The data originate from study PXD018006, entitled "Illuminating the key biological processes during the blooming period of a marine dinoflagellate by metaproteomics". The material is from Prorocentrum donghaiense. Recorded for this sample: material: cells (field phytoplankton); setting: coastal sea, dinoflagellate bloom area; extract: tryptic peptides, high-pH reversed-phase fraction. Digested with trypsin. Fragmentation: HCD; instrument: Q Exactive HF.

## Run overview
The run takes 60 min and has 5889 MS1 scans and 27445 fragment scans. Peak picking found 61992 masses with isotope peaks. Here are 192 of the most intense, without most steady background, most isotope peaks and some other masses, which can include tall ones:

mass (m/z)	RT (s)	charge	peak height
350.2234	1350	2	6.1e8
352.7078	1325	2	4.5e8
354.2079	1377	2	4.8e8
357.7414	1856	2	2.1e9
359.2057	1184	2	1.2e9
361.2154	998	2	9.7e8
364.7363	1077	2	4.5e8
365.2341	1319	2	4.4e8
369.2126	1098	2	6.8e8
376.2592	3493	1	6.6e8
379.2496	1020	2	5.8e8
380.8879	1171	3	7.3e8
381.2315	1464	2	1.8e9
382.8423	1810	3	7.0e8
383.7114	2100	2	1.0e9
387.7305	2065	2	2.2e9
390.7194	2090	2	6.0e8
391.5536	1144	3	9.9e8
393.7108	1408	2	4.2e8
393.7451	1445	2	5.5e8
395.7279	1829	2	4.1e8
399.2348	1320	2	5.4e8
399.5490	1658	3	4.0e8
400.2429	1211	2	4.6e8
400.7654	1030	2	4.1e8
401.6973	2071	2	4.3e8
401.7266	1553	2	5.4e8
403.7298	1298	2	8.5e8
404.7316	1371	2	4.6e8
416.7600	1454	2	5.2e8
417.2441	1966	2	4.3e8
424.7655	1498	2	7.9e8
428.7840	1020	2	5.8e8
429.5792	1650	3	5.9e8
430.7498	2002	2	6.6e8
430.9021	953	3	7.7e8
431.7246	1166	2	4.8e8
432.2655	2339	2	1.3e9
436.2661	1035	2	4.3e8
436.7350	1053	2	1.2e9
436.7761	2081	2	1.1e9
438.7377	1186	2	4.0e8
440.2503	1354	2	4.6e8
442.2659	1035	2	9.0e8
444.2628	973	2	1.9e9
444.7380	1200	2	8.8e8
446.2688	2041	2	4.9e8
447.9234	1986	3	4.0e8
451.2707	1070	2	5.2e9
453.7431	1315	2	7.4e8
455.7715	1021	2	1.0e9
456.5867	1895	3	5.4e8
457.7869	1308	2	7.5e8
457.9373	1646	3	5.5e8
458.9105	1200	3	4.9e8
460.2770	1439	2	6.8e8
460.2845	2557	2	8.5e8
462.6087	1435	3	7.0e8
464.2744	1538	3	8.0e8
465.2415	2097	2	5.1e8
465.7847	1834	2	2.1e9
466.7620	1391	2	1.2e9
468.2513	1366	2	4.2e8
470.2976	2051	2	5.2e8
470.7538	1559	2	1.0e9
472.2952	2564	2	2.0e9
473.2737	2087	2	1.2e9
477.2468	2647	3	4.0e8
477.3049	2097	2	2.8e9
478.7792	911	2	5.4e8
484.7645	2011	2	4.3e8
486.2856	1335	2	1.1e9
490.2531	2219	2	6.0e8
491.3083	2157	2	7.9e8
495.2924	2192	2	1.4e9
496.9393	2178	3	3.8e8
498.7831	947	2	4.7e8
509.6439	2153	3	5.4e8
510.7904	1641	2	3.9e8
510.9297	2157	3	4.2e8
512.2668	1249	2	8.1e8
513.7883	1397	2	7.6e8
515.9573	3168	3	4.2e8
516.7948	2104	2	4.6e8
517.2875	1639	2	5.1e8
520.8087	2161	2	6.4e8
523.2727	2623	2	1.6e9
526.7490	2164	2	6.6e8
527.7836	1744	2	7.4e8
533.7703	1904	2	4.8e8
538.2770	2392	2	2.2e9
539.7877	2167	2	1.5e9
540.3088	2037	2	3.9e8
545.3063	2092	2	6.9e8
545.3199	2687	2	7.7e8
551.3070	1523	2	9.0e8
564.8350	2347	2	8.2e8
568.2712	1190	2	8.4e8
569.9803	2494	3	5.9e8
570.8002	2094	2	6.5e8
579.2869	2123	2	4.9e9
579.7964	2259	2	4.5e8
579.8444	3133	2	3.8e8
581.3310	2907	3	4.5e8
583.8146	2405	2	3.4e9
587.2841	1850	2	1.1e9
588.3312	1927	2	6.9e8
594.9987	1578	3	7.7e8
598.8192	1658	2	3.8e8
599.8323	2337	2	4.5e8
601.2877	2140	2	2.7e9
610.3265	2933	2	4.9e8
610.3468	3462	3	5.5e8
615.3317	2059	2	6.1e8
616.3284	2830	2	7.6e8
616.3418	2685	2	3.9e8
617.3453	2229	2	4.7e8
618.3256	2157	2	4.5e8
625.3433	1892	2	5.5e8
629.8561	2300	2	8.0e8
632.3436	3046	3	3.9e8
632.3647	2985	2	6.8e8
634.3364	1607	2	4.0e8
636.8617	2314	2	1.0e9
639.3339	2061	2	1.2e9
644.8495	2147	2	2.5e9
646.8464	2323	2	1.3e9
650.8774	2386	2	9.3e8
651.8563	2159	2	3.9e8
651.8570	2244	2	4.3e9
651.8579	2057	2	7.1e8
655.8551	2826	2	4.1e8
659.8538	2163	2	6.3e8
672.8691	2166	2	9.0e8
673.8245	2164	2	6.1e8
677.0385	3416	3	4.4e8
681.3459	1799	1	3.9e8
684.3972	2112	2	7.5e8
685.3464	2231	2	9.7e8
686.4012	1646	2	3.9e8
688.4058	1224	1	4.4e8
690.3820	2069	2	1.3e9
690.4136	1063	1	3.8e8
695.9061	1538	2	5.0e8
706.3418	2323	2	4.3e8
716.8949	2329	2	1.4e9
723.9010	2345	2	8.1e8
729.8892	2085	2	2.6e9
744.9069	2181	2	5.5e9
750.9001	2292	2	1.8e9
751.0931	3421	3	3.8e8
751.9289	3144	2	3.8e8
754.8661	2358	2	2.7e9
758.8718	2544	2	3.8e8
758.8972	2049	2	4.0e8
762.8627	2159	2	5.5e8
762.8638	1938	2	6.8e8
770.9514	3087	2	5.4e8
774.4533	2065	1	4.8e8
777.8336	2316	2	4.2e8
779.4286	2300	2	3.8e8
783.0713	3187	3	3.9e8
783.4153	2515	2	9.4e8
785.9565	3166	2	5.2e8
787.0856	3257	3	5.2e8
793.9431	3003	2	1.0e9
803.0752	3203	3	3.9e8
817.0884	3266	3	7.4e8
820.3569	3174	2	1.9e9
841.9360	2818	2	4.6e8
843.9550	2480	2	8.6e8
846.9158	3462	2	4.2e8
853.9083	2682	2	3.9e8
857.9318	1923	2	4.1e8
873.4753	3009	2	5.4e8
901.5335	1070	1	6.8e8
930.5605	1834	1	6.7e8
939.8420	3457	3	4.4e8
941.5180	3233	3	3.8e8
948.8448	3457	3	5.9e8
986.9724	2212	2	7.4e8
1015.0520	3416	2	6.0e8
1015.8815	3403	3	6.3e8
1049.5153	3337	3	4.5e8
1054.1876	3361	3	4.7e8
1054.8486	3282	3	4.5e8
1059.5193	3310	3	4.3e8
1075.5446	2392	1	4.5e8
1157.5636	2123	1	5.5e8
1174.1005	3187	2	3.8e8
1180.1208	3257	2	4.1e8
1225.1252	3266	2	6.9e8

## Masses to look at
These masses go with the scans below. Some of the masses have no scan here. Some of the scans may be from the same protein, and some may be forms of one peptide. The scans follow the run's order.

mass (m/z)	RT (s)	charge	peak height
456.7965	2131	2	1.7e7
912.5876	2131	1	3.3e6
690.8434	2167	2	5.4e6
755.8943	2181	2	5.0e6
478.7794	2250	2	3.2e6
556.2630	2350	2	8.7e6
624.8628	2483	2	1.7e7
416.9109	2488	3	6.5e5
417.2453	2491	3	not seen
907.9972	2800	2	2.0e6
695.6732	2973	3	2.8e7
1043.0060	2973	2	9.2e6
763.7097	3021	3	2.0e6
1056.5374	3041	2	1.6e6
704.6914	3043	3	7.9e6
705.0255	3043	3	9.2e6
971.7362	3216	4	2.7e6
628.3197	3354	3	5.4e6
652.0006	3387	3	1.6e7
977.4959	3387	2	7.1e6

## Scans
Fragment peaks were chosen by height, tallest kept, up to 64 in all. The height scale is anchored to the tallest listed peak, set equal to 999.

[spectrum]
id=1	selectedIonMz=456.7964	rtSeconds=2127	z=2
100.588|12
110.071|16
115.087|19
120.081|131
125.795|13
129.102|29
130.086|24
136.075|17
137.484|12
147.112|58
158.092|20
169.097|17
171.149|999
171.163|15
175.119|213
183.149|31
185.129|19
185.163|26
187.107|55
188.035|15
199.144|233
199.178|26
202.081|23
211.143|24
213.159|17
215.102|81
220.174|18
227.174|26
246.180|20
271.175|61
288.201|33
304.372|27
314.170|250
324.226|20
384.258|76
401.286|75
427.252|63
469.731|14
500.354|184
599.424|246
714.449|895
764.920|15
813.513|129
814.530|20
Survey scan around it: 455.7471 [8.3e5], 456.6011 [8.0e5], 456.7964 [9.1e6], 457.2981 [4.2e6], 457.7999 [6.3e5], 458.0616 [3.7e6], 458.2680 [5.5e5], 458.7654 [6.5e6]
Peptide: VVDVVLLR
Est. probability: 0.99
Not ruled out: none in contention
Protein: Protein kinase domain-containing protein (PCOR1329_LOCUS44321, A0ABN9U1F8, Prorocentrum cordatum)
Peak assignments:
158.092,y1-17
171.149,a2
175.119,y1
185.163,VL-28 internal
187.107,VD-28 internal
199.144,b2
199.178,LL-28 internal
213.159,VL internal
215.102,VD internal
227.174,LL internal
271.175,y2-17
288.201,y2
314.170,b3
384.258,y3-17
401.286,y3
427.252,DVVL internal
500.354,y4
599.424,y5
714.449,y6
813.513,y7

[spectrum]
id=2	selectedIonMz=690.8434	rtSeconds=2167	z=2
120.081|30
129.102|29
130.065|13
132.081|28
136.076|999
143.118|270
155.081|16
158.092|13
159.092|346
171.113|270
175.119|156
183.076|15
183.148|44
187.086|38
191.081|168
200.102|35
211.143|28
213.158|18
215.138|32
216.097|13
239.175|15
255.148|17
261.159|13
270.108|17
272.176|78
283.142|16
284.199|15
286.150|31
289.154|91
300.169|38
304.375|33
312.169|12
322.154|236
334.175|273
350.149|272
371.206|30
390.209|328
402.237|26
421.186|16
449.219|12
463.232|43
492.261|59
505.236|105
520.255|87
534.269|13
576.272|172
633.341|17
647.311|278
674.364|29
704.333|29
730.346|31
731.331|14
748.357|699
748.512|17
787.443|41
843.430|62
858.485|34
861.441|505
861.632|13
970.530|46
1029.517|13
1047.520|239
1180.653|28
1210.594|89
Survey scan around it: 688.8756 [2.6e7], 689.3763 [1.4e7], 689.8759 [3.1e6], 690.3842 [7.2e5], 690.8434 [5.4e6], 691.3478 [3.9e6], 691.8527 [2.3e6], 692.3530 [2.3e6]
Peptide: AVYWLTAADSQR
Est. probability: 0.90
Not ruled out: none in contention
Protein: phosphoribosylaminoimidazolesuccinocarboxamide synthase (PCOR1329_LOCUS62623, A0ABN9W398, Prorocentrum cordatum)
Peak assignments:
136.076,imm. Y
143.118,a2
158.092,y1-17
159.092,imm. W
171.113,b2
175.119,y1
215.138,LT internal
216.097,SQ internal
272.176,WL-28 internal
286.150,y2-17
300.169,WL internal
322.154,YW-28 internal
334.175,b3
350.149,YW internal
390.209,y3
449.219,VYW internal
463.232,YWL internal
492.261,a4
505.236,y4
520.255,b4
576.272,y5
633.341,b5
647.311,y6
730.346,y7-18
731.331,y7-17
748.357,y7
843.430,y8-18
861.441,y8
1029.517,y9-18
1047.520,y9
1210.594,y10

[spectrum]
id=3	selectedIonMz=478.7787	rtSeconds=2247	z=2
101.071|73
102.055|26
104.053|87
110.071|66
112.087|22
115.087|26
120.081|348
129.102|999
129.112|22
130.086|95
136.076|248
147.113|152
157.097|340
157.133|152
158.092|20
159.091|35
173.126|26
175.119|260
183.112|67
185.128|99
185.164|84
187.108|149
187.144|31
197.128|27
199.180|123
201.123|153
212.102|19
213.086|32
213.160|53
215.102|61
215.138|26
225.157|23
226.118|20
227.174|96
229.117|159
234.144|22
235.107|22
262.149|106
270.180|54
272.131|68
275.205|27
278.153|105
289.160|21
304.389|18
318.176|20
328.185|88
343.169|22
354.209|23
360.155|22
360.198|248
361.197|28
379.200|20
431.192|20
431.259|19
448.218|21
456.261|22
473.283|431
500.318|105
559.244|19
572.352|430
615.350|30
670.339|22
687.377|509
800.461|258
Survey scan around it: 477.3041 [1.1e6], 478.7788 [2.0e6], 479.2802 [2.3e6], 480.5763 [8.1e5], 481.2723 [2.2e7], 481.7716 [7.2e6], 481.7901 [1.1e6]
Peptide: GVLDVLANR
Est. probability: 0.99
Not ruled out: none in contention
Protein: Uncharacterized protein (PCOR1329_LOCUS46651, A0ABN9UA55, Prorocentrum cordatum)
Peak assignments:
112.087,imm. R-17
129.102,a2
129.112,imm. R
157.097,b2
157.133,LA-28 internal
158.092,y1-17
175.119,y1
185.128,LA internal
185.164,VL-28 internal
187.108,DV-28 internal
201.123,LD-28 internal
213.160,VL internal
215.102,DV internal
229.117,LD internal
270.180,b3
272.131,y2-17
289.160,y2
328.185,VLD internal
343.169,y3-17
360.198,y3
473.283,y4
572.352,y5
687.377,y6
800.461,y7

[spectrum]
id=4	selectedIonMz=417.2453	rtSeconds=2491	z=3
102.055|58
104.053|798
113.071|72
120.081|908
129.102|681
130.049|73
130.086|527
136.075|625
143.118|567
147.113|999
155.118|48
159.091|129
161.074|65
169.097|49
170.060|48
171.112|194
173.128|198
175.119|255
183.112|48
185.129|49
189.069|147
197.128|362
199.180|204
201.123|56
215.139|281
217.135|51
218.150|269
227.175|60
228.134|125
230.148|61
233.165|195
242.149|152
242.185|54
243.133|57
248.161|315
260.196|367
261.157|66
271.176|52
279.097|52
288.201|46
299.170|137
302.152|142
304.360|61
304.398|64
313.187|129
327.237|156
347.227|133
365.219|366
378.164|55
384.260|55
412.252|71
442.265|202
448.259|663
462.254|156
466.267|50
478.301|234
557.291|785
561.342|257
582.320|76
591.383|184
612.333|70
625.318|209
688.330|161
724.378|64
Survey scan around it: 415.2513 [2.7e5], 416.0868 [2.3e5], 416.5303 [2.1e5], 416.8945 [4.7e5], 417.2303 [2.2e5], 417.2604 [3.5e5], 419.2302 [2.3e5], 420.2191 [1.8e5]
Peptide: AVGALLVYDVTK with an M+1 precursor
Est. probability: 0.99
Not ruled out: none in contention
Protein: Uncharacterized protein (PCOR1329_LOCUS70202, A0ABN9WSI0, Prorocentrum cordatum)
Peak assignments:
129.102,y1-18
130.086,y1-17
136.075,imm. Y
143.118,a2
147.113,y1
171.112,b2
228.134,b3
230.148,y2-18
242.149,GAL internal
248.161,y2
271.176,a4
299.170,b4
347.227,y3
378.164,VYD internal
384.260,a5
412.252,b5
462.254,y4
625.318,y5
724.378,y6

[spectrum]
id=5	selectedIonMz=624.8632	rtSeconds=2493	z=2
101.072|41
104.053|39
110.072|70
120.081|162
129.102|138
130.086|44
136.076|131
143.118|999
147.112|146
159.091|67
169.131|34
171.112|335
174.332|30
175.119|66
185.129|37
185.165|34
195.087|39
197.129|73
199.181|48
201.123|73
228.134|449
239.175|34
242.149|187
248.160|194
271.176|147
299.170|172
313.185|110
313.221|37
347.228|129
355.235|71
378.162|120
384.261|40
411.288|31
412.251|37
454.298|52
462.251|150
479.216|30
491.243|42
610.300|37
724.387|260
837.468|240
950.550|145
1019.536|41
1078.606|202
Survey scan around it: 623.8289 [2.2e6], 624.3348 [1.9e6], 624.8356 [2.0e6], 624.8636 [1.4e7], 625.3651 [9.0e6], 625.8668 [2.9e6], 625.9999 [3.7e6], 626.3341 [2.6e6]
Peptide: AVGALLVYDVTK
Est. probability: 0.99
Not ruled out: none in contention
Protein: Uncharacterized protein (PCOR1329_LOCUS70202, A0ABN9WSI0, Prorocentrum cordatum)
Peak assignments:
129.102,y1-18
130.086,y1-17
136.076,imm. Y
143.118,a2
147.112,y1
171.112,b2
185.129,AL internal
201.123,VT internal
228.134,b3
242.149,GAL internal
248.160,y2
271.176,a4
299.170,b4
347.228,y3
355.235,GALL internal
378.162,VYD internal
384.261,a5
412.251,b5
462.251,y4
724.387,y6
837.468,y7
950.550,y8
1078.606,y10

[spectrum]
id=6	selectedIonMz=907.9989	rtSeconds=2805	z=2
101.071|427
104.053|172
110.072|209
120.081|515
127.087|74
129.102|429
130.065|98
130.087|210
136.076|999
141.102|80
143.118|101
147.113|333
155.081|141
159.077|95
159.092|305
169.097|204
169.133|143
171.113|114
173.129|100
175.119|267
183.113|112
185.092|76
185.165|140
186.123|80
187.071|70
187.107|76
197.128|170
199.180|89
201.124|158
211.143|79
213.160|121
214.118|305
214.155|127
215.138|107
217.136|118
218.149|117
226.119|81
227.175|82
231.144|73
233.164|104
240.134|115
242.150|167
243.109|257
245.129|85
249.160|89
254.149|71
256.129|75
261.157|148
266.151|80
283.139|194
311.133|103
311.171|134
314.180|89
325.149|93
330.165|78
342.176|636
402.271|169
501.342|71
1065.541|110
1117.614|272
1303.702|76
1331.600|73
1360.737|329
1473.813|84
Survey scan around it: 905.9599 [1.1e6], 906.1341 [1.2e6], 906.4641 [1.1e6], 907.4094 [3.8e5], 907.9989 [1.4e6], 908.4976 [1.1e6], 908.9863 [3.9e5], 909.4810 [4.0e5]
Peptide: VNQIGSVSESIEAVALAK
Est. probability: 0.99
Not ruled out: none in contention
Protein: phosphopyruvate hydratase (PCOR1329_LOCUS6598, A0ABN9PW94, Prorocentrum cordatum)
Peak assignments:
101.071,imm. Q
129.102,y1-18
130.087,y1-17
147.113,y1
186.123,a2
201.124,y2-17
214.118,b2
218.149,y2
242.150,AVA internal
314.180,a3
325.149,b3-17
330.165,ESI internal
342.176,b3
402.271,y4
501.342,y5
1117.614,y11
1303.702,y13
1360.737,y14
1473.813,y15

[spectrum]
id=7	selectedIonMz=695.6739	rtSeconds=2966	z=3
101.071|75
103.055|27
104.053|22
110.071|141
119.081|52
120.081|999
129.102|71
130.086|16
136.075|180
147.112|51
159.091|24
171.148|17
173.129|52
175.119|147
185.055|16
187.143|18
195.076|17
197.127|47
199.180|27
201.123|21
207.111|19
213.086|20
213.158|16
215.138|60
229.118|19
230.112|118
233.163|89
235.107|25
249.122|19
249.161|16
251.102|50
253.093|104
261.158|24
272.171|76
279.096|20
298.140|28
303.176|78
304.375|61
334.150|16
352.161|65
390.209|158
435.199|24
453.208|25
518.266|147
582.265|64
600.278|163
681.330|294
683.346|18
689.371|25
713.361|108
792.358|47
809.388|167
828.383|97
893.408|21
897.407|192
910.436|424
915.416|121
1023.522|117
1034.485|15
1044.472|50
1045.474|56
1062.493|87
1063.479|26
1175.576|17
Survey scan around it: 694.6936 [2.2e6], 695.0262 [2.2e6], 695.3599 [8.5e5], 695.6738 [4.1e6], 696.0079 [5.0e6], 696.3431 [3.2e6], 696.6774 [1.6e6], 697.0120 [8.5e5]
Peptide: HDVTFIDSFITQYQSGAR
Est. probability: 0.99
Not ruled out: none in contention
Protein: Protein arginine methyltransferase NDUFAF7 (PCOR1329_LOCUS60800, A0ABN9VTM7, Prorocentrum cordatum)
Peak assignments:
101.071,imm. Q
110.071,imm. H
120.081,imm. F
136.075,imm. Y
173.129,VT-28 internal
175.119,y1
187.143,IT-28 internal
197.127,IT-18 internal
201.123,VT internal
207.111,SF-28 internal
215.138,IT internal
229.118,ID internal
230.112,TQ internal
233.163,FI-28 internal
235.107,SF internal
249.122,TF internal
253.093,b2
261.158,FI internal
303.176,y3
334.150,b3-18
352.161,b3
390.209,y4
435.199,b4-18
453.208,b4
518.266,y5
582.265,b5-18
600.278,b5
681.330,y6
713.361,b6
792.358,y7-17
809.388,y7
828.383,b7
893.408,y8-17
897.407,b8-18
910.436,y8
915.416,b8
1023.522,y9
1044.472,b9-18
1045.474,b9-18 M+1
1062.493,b9
1175.576,b10

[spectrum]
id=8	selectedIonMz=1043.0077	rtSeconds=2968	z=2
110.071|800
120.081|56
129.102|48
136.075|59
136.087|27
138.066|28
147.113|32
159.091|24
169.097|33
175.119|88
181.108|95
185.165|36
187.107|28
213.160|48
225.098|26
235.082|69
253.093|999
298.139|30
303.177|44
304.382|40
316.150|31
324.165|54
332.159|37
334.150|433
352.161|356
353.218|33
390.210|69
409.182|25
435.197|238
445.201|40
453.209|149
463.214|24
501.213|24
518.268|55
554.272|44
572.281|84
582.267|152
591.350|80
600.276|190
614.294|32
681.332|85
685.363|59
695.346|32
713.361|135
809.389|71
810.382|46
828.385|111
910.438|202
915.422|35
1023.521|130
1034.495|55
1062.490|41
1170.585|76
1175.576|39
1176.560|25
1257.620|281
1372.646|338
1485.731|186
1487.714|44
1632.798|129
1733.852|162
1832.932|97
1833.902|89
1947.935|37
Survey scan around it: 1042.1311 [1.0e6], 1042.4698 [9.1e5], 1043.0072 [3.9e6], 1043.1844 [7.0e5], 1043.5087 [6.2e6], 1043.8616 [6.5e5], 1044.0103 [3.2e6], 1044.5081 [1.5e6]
Same neutral mass as scan 7, at another charge and at about the same time. The peaks in common include that scan's y1, y3, y4, y5, y6, y7, y8 and y9.
Peptide: HDVTFIDSFITQYQSGAR
Est. probability: 0.99
Not ruled out: none in contention
Protein: Protein arginine methyltransferase NDUFAF7 (PCOR1329_LOCUS60800, A0ABN9VTM7, Prorocentrum cordatum)
Peak assignments:
110.071,imm. H
120.081,imm. F
136.075,imm. Y
175.119,y1
225.098,a2
235.082,b2-18
253.093,b2
298.139,DVT-18 internal
303.177,y3
316.150,DVT internal
324.165,a3
334.150,b3-18
352.161,b3
390.210,y4
435.197,b4-18
453.209,b4
463.214,DVTF internal
518.268,y5
572.281,a5
582.267,b5-18
600.276,b5
681.332,y6
685.363,a6
695.346,b6-18
713.361,b6
809.389,y7
810.382,b7-18
828.385,b7
910.438,y8
915.422,b8
1023.521,y9
1034.495,precursor-17^2
1062.490,b9
1170.585,y10
1175.576,b10
1257.620,y11
1372.646,y12
1485.731,y13
1632.798,y14
1733.852,y15
1947.935,y17

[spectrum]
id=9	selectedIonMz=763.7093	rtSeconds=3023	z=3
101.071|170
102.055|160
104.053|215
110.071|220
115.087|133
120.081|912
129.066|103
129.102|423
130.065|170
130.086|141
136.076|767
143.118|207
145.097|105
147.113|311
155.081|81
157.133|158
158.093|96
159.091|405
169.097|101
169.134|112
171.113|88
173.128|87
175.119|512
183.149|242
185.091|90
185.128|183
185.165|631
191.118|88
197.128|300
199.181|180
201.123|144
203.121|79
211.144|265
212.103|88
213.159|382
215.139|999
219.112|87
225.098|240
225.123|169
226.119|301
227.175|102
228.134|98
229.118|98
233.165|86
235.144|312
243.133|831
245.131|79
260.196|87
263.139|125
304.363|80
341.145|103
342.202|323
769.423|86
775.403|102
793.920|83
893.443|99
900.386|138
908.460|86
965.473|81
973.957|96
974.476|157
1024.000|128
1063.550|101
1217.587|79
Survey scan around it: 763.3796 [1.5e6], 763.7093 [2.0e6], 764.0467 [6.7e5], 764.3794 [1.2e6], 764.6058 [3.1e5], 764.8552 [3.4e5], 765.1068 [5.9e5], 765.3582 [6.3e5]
Peptide: ELVMEDMKSFFRPEFINR with an M+1 precursor
Est. probability: 0.30
Not ruled out: EIVMEDMKSFFRPEFINR with an M+1 precursor 0.20
The I/L forms fit the peaks equally well.
Protein: Uncharacterized protein (PCOR1329_LOCUS976, A0ABN9PGR1, Prorocentrum cordatum), if the peptide is right
Peak assignments (top candidate):
102.055,a1
104.053,imm. M
120.081,imm. F
158.093,y1-17
175.119,y1
215.139,a2
225.123,b2-18
243.133,b2
342.202,b3
775.403,y6
908.460,y14^2
973.957,y15^2

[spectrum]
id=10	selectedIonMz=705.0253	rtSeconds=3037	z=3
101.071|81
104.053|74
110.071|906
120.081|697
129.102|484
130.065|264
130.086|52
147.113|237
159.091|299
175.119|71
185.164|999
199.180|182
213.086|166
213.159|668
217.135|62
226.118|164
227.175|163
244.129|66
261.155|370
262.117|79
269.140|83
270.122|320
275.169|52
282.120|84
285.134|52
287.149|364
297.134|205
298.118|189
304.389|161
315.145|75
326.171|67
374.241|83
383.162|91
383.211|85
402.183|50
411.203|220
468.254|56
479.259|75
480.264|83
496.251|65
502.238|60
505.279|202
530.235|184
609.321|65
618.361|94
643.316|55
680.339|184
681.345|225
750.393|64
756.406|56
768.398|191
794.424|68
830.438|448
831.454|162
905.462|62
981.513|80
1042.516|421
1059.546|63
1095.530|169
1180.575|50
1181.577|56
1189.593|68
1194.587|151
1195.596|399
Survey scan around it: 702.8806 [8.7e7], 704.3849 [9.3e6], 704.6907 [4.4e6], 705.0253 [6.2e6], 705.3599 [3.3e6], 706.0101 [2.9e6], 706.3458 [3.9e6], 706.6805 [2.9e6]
Peptide: QWLLTSGHFPDPDIMLNK with an M+1 precursor
Est. probability: 0.99
Not ruled out: none in contention
Protein: phosphoribosylaminoimidazolesuccinocarboxamide synthase (PCOR1329_LOCUS62623, A0ABN9W398, Prorocentrum cordatum)
Peak assignments:
101.071,a1
104.053,imm. M
110.071,imm. H
120.081,imm. F
129.102,y1-18
130.086,y1-17
147.113,y1
159.091,imm. W
199.180,LL-28 internal
213.086,PD internal
227.175,LL internal
244.129,y2-17
261.155,y2
282.120,SGH internal
285.134,HF internal
287.149,a2
297.134,b2-18
298.118,b2-17
315.145,b2
326.171,PDI internal
374.241,y3
411.203,b3-17
505.279,y4
618.361,y5
681.345,b12-18^2
768.398,b7-18
830.438,y7
905.462,b8-18
1042.516,y9
1189.593,y10

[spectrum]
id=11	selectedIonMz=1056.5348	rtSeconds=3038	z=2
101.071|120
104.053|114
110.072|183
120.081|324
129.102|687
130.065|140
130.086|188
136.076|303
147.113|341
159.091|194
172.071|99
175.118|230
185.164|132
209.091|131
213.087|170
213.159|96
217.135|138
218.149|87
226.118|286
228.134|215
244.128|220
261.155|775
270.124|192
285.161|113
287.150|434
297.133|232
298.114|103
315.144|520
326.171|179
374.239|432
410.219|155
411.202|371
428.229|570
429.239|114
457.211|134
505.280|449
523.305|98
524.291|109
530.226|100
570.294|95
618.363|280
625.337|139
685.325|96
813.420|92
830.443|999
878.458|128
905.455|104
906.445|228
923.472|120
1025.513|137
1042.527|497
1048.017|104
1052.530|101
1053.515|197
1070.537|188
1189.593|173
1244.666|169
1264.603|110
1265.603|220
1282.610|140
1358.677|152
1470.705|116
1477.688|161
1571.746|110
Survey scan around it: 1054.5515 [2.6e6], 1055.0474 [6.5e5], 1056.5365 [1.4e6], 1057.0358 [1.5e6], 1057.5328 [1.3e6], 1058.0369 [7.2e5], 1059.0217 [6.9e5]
Peptide: QWLLTSGHFPDPDIMLNK
Est. probability: 0.99
Not ruled out: none in contention
Protein: phosphoribosylaminoimidazolesuccinocarboxamide synthase (PCOR1329_LOCUS62623, A0ABN9W398, Prorocentrum cordatum)
Peak assignments:
101.071,a1
104.053,imm. M
110.072,imm. H
120.081,imm. F
129.102,y1-18
130.086,y1-17
147.113,y1
159.091,imm. W
213.087,PD internal
228.134,LN internal
244.128,y2-17
261.155,y2
287.150,a2
297.133,b2-18
298.114,b2-17
315.144,b2
326.171,PDI internal
374.239,y3
410.219,b3-18
411.202,b3-17
428.229,b3
457.211,FPDP internal
505.280,y4
523.305,b4-18
524.291,b4-17
570.294,PDIML internal
618.363,y5
625.337,b5-17
813.420,y7-17
830.443,y7
905.455,b8-18
906.445,b8-17
923.472,b8
1042.527,y9
1048.017,precursor-17^2
1052.530,b9-18
1053.515,b9-17
1070.537,b9
1189.593,y10
1264.603,b11-18
1265.603,b11-17
1282.610,b11
1470.705,y13
1477.688,b13-17
1571.746,y14

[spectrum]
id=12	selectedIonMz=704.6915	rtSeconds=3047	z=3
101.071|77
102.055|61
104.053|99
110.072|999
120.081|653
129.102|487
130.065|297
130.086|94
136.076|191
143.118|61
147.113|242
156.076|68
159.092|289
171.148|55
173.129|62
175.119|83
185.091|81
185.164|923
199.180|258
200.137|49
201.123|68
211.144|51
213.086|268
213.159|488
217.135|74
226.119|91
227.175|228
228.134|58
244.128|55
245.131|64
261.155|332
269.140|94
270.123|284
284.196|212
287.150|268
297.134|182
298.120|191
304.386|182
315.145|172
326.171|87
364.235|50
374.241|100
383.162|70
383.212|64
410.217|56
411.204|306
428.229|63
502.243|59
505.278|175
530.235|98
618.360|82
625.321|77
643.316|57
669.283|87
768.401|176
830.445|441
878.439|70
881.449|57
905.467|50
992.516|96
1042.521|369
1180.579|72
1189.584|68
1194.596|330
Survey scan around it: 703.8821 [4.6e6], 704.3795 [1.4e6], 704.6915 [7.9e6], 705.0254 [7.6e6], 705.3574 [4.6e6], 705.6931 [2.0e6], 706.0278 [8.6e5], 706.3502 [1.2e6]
The same neutral mass as scan 11, in a different charge state and at about the same time. The peaks in common include scan 11's y1, y2, y3, y4, y5, y7, y9 and y10.
Peptide: QWLLTSGHFPDPDIMLNK
Est. probability: 0.99
Not ruled out: none in contention
Protein: phosphoribosylaminoimidazolesuccinocarboxamide synthase (PCOR1329_LOCUS62623, A0ABN9W398, Prorocentrum cordatum)
Peak assignments:
101.071,a1
104.053,imm. M
110.072,imm. H
120.081,imm. F
129.102,y1-18
130.086,y1-17
147.113,y1
159.092,imm. W
185.091,PD-28 internal
199.180,LL-28 internal
200.137,LN-28 internal
213.086,PD internal
217.135,IM-28 internal
227.175,LL internal
228.134,LN internal
244.128,y2-17
245.131,IM internal
261.155,y2
287.150,a2
297.134,b2-18
298.120,b2-17
315.145,b2
326.171,PDI internal
374.241,y3
410.217,b3-18
411.204,b3-17
428.229,b3
505.278,y4
618.360,y5
768.401,b7-18
830.445,y7
905.467,b8-18
992.516,y17^2
1042.521,y9
1189.584,y10

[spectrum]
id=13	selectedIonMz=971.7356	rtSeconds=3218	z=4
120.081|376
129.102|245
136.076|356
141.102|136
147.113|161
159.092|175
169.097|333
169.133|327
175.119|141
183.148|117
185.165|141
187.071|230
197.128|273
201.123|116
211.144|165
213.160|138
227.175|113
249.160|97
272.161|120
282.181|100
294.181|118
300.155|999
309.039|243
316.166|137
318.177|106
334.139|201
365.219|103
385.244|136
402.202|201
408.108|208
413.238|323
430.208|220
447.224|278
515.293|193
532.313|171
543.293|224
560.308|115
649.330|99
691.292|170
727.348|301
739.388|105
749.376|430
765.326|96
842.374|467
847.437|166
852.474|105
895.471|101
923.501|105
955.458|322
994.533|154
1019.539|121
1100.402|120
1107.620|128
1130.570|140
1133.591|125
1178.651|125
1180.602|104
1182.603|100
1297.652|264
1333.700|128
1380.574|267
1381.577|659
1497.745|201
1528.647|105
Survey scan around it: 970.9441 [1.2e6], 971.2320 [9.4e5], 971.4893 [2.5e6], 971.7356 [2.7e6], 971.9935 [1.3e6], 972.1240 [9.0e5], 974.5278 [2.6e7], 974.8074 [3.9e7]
Peptide: VPLYEHIAALAGNSSEEMYLPVPAFNIIN(deam)GGSHAGNK with an M+2 precursor
Est. probability: 0.90
Not ruled out: none in contention
Protein: phosphopyruvate hydratase (PCOR1329_LOCUS6598, A0ABN9PW94, Prorocentrum cordatum)
Peak assignments:
120.081,imm. F
129.102,y1-18
136.076,imm. Y
147.113,y1
169.133,a2
197.128,b2
294.181,PVP internal
316.166,PAF internal
318.177,y3
365.219,PVPA internal
430.208,PAFN internal
543.293,PAFNI internal
727.348,y8
749.376,y15^2
842.374,y9
847.437,y17^2
895.471,y18-17^2
923.501,b8
955.458,y10
994.533,b9
1107.620,b10
1178.651,b11
1497.745,y15

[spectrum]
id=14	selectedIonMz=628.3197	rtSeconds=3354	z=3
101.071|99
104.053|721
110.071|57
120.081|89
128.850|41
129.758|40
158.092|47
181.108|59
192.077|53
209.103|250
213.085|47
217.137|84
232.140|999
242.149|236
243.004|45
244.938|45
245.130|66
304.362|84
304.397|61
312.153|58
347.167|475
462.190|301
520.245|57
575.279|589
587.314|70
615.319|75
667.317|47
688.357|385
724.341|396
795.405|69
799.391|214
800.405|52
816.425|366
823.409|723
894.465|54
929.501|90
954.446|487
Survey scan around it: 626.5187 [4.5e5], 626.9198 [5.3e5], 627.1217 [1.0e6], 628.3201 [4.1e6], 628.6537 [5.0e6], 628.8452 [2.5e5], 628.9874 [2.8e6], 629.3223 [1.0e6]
Peptide: HPDVFNIMLQLLDDGR
Est. probability: 0.99
Not ruled out: none in contention
Protein: Uncharacterized protein (PCOR1329_LOCUS976, A0ABN9PGR1, Prorocentrum cordatum)
Peak assignments:
101.071,imm. Q
104.053,imm. M
110.071,imm. H
120.081,imm. F
158.092,y1-17
213.085,PD internal
217.137,IM-28 internal
232.140,y2
242.149,LQ internal
245.130,IM internal
312.153,PDV internal
347.167,y3
462.190,y4
575.279,y5
587.314,y10^2
688.357,y6
799.391,y7-17
816.425,y7
823.409,b7
929.501,y8
954.446,b8

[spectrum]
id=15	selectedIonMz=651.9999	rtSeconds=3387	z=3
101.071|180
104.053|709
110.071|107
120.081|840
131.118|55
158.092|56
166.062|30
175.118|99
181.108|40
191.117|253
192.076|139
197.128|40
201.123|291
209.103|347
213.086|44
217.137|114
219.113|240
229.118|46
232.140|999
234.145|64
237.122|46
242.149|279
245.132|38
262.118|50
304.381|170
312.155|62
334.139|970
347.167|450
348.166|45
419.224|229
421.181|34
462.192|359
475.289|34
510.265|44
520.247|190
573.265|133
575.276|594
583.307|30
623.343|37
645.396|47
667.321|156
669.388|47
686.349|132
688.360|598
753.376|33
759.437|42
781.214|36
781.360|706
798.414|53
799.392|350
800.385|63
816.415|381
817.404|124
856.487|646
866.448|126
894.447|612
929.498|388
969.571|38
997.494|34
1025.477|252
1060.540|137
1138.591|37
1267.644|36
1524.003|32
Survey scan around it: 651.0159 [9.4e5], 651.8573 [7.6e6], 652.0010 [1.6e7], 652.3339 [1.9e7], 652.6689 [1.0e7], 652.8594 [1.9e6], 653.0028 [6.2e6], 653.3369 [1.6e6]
Relative to scan 14, the neutral mass is about 71.04 Da heavier. Shared peaks include that scan's y2, y3, y4, y5, y6, y7 and y8. Shifted by that mass: scan 14's b7 to 894.447 (b8 here), b8 to 1025.477 (b9 here).
Peptide: AHPDVFNIMLQLLDDGR
Est. probability: 0.99
Not ruled out: none in contention
Protein: Uncharacterized protein (PCOR1329_LOCUS976, A0ABN9PGR1, Prorocentrum cordatum)
Peak assignments:
101.071,imm. Q
104.053,imm. M
110.071,imm. H
120.081,imm. F
158.092,y1-17
175.118,y1
181.108,a2
201.123,LD-28 internal
209.103,b2
213.086,PD internal
217.137,IM-28 internal
229.118,LD internal
232.140,y2
242.149,LQ internal
245.132,IM internal
262.118,FN internal
312.155,PDV internal
347.167,y3
421.181,b4
462.192,y4
520.247,b5
573.265,PDVFN internal
575.276,y5
667.321,b6
686.349,PDVFNI internal
688.360,y6
781.360,b7
798.414,y7-18
799.392,y7-17
816.415,y7
866.448,a8
894.447,b8
929.498,y8
997.494,a9
1025.477,b9
1060.540,y9
Probable second peptide in the scan: FADIPNGLGAISK, 2+, precursor 651.86. Ions: b2 219.113, y2 234.145, b3 334.139, y5 475.289, y8 759.437, y9 856.487, y10 969.571

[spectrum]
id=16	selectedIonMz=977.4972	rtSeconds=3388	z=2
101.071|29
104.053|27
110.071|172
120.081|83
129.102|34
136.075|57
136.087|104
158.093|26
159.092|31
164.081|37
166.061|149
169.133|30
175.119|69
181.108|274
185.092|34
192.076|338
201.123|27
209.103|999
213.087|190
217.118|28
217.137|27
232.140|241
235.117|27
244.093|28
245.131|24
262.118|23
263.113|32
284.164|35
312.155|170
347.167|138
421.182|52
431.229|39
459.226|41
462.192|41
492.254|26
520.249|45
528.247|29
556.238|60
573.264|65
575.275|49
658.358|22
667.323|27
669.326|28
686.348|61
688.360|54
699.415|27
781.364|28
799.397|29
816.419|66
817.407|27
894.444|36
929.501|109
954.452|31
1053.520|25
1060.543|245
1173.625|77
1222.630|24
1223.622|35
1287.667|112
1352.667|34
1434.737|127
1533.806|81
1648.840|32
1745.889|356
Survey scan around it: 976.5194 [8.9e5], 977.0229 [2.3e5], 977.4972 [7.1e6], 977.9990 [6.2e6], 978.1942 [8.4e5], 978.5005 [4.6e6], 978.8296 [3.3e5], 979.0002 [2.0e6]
The same neutral mass as scan 15, in a different charge state and at about the same time. Shared peaks include scan 15's y2, y3, y4, y5, y6, y7, y8 and y9.
Peptide: AHPDVFNIMLQLLDDGR
Est. probability: 0.99
Not ruled out: none in contention
Protein: Uncharacterized protein (PCOR1329_LOCUS976, A0ABN9PGR1, Prorocentrum cordatum)
Peak assignments:
101.071,imm. Q
104.053,imm. M
110.071,imm. H
120.081,imm. F
158.093,y1-17
175.119,y1
181.108,a2
185.092,PD-28 internal
209.103,b2
213.087,PD internal
217.137,IM-28 internal
232.140,y2
235.117,HP internal
245.131,IM internal
262.118,FN internal
312.155,PDV internal
347.167,y3
421.182,b4
459.226,PDVF internal
462.192,y4
492.254,a5
520.249,b5
573.264,PDVFN internal
575.275,y5
667.323,b6
686.348,PDVFNI internal
688.360,y6
781.364,b7
799.397,y7-17
816.419,y7
894.444,b8
929.501,y8
1060.543,y9
1173.625,y10
1287.667,y11
1434.737,y12
1533.806,y13
1648.840,y14
1745.889,y15

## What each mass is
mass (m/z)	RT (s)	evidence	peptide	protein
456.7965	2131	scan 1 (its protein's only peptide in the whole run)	VVDVVLLR	Protein kinase domain-containing protein (A0ABN9U1F8) (rests on one peptide)
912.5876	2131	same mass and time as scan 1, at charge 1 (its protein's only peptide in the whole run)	VVDVVLLR	Protein kinase domain-containing protein (A0ABN9U1F8) (rests on one peptide)
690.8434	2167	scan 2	AVYWLTAADSQR	phosphoribosylaminoimidazolesuccinocarboxamide synthase (A0ABN9W398)
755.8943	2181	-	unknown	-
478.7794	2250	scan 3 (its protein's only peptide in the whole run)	GVLDVLANR	Uncharacterized protein (A0ABN9UA55) (rests on one peptide)
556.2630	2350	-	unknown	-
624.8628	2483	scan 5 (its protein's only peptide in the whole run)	AVGALLVYDVTK	Uncharacterized protein (A0ABN9WSI0) (rests on one peptide)
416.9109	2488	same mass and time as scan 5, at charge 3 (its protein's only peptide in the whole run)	AVGALLVYDVTK	Uncharacterized protein (A0ABN9WSI0) (rests on one peptide)
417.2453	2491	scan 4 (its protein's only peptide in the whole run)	AVGALLVYDVTK with an M+1 precursor	Uncharacterized protein (A0ABN9WSI0) (rests on one peptide)
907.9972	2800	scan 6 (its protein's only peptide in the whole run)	VNQIGSVSESIEAVALAK	phosphopyruvate hydratase (A0ABN9PW94) (rests on one peptide)
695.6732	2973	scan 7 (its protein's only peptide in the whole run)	HDVTFIDSFITQYQSGAR	Protein arginine methyltransferase NDUFAF7 (A0ABN9VTM7) (rests on one peptide)
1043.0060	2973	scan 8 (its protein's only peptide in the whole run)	HDVTFIDSFITQYQSGAR	Protein arginine methyltransferase NDUFAF7 (A0ABN9VTM7) (rests on one peptide)
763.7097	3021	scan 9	ELVMEDMKSFFRPEFINR with an M+1 precursor (only a guess)	Uncharacterized protein (A0ABN9PGR1), if the peptide is right
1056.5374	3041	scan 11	QWLLTSGHFPDPDIMLNK	phosphoribosylaminoimidazolesuccinocarboxamide synthase (A0ABN9W398)
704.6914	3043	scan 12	QWLLTSGHFPDPDIMLNK	phosphoribosylaminoimidazolesuccinocarboxamide synthase (A0ABN9W398)
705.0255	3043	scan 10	QWLLTSGHFPDPDIMLNK with an M+1 precursor	phosphoribosylaminoimidazolesuccinocarboxamide synthase (A0ABN9W398)
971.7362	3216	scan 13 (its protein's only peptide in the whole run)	VPLYEHIAALAGNSSEEMYLPVPAFNIIN(deam)GGSHAGNK with an M+2 precursor	phosphopyruvate hydratase (A0ABN9PW94) (rests on one peptide)
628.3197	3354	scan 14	HPDVFNIMLQLLDDGR	Uncharacterized protein (A0ABN9PGR1)
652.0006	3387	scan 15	AHPDVFNIMLQLLDDGR	Uncharacterized protein (A0ABN9PGR1)
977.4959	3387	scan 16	AHPDVFNIMLQLLDDGR	Uncharacterized protein (A0ABN9PGR1)

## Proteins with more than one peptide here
- Scans 2, 10, 11 and 12: 2 peptides of phosphoribosylaminoimidazolesuccinocarboxamide synthase (PCOR1329_LOCUS62623, A0ABN9W398, Prorocentrum cordatum). These scans cover residues 26-37 and 288-305 of its 370 residues.
- Scans 6 and 13: 2 peptides of phosphopyruvate hydratase (PCOR1329_LOCUS6598, A0ABN9PW94, Prorocentrum cordatum). These scans cover residues 132-168 and 356-373 of its 449 residues.
- Scans 14, 15 and 16: 2 peptides of Uncharacterized protein (PCOR1329_LOCUS976, A0ABN9PGR1, Prorocentrum cordatum). These scans cover residues 702-718 of its 1178 residues. Scan 9 may belong here too.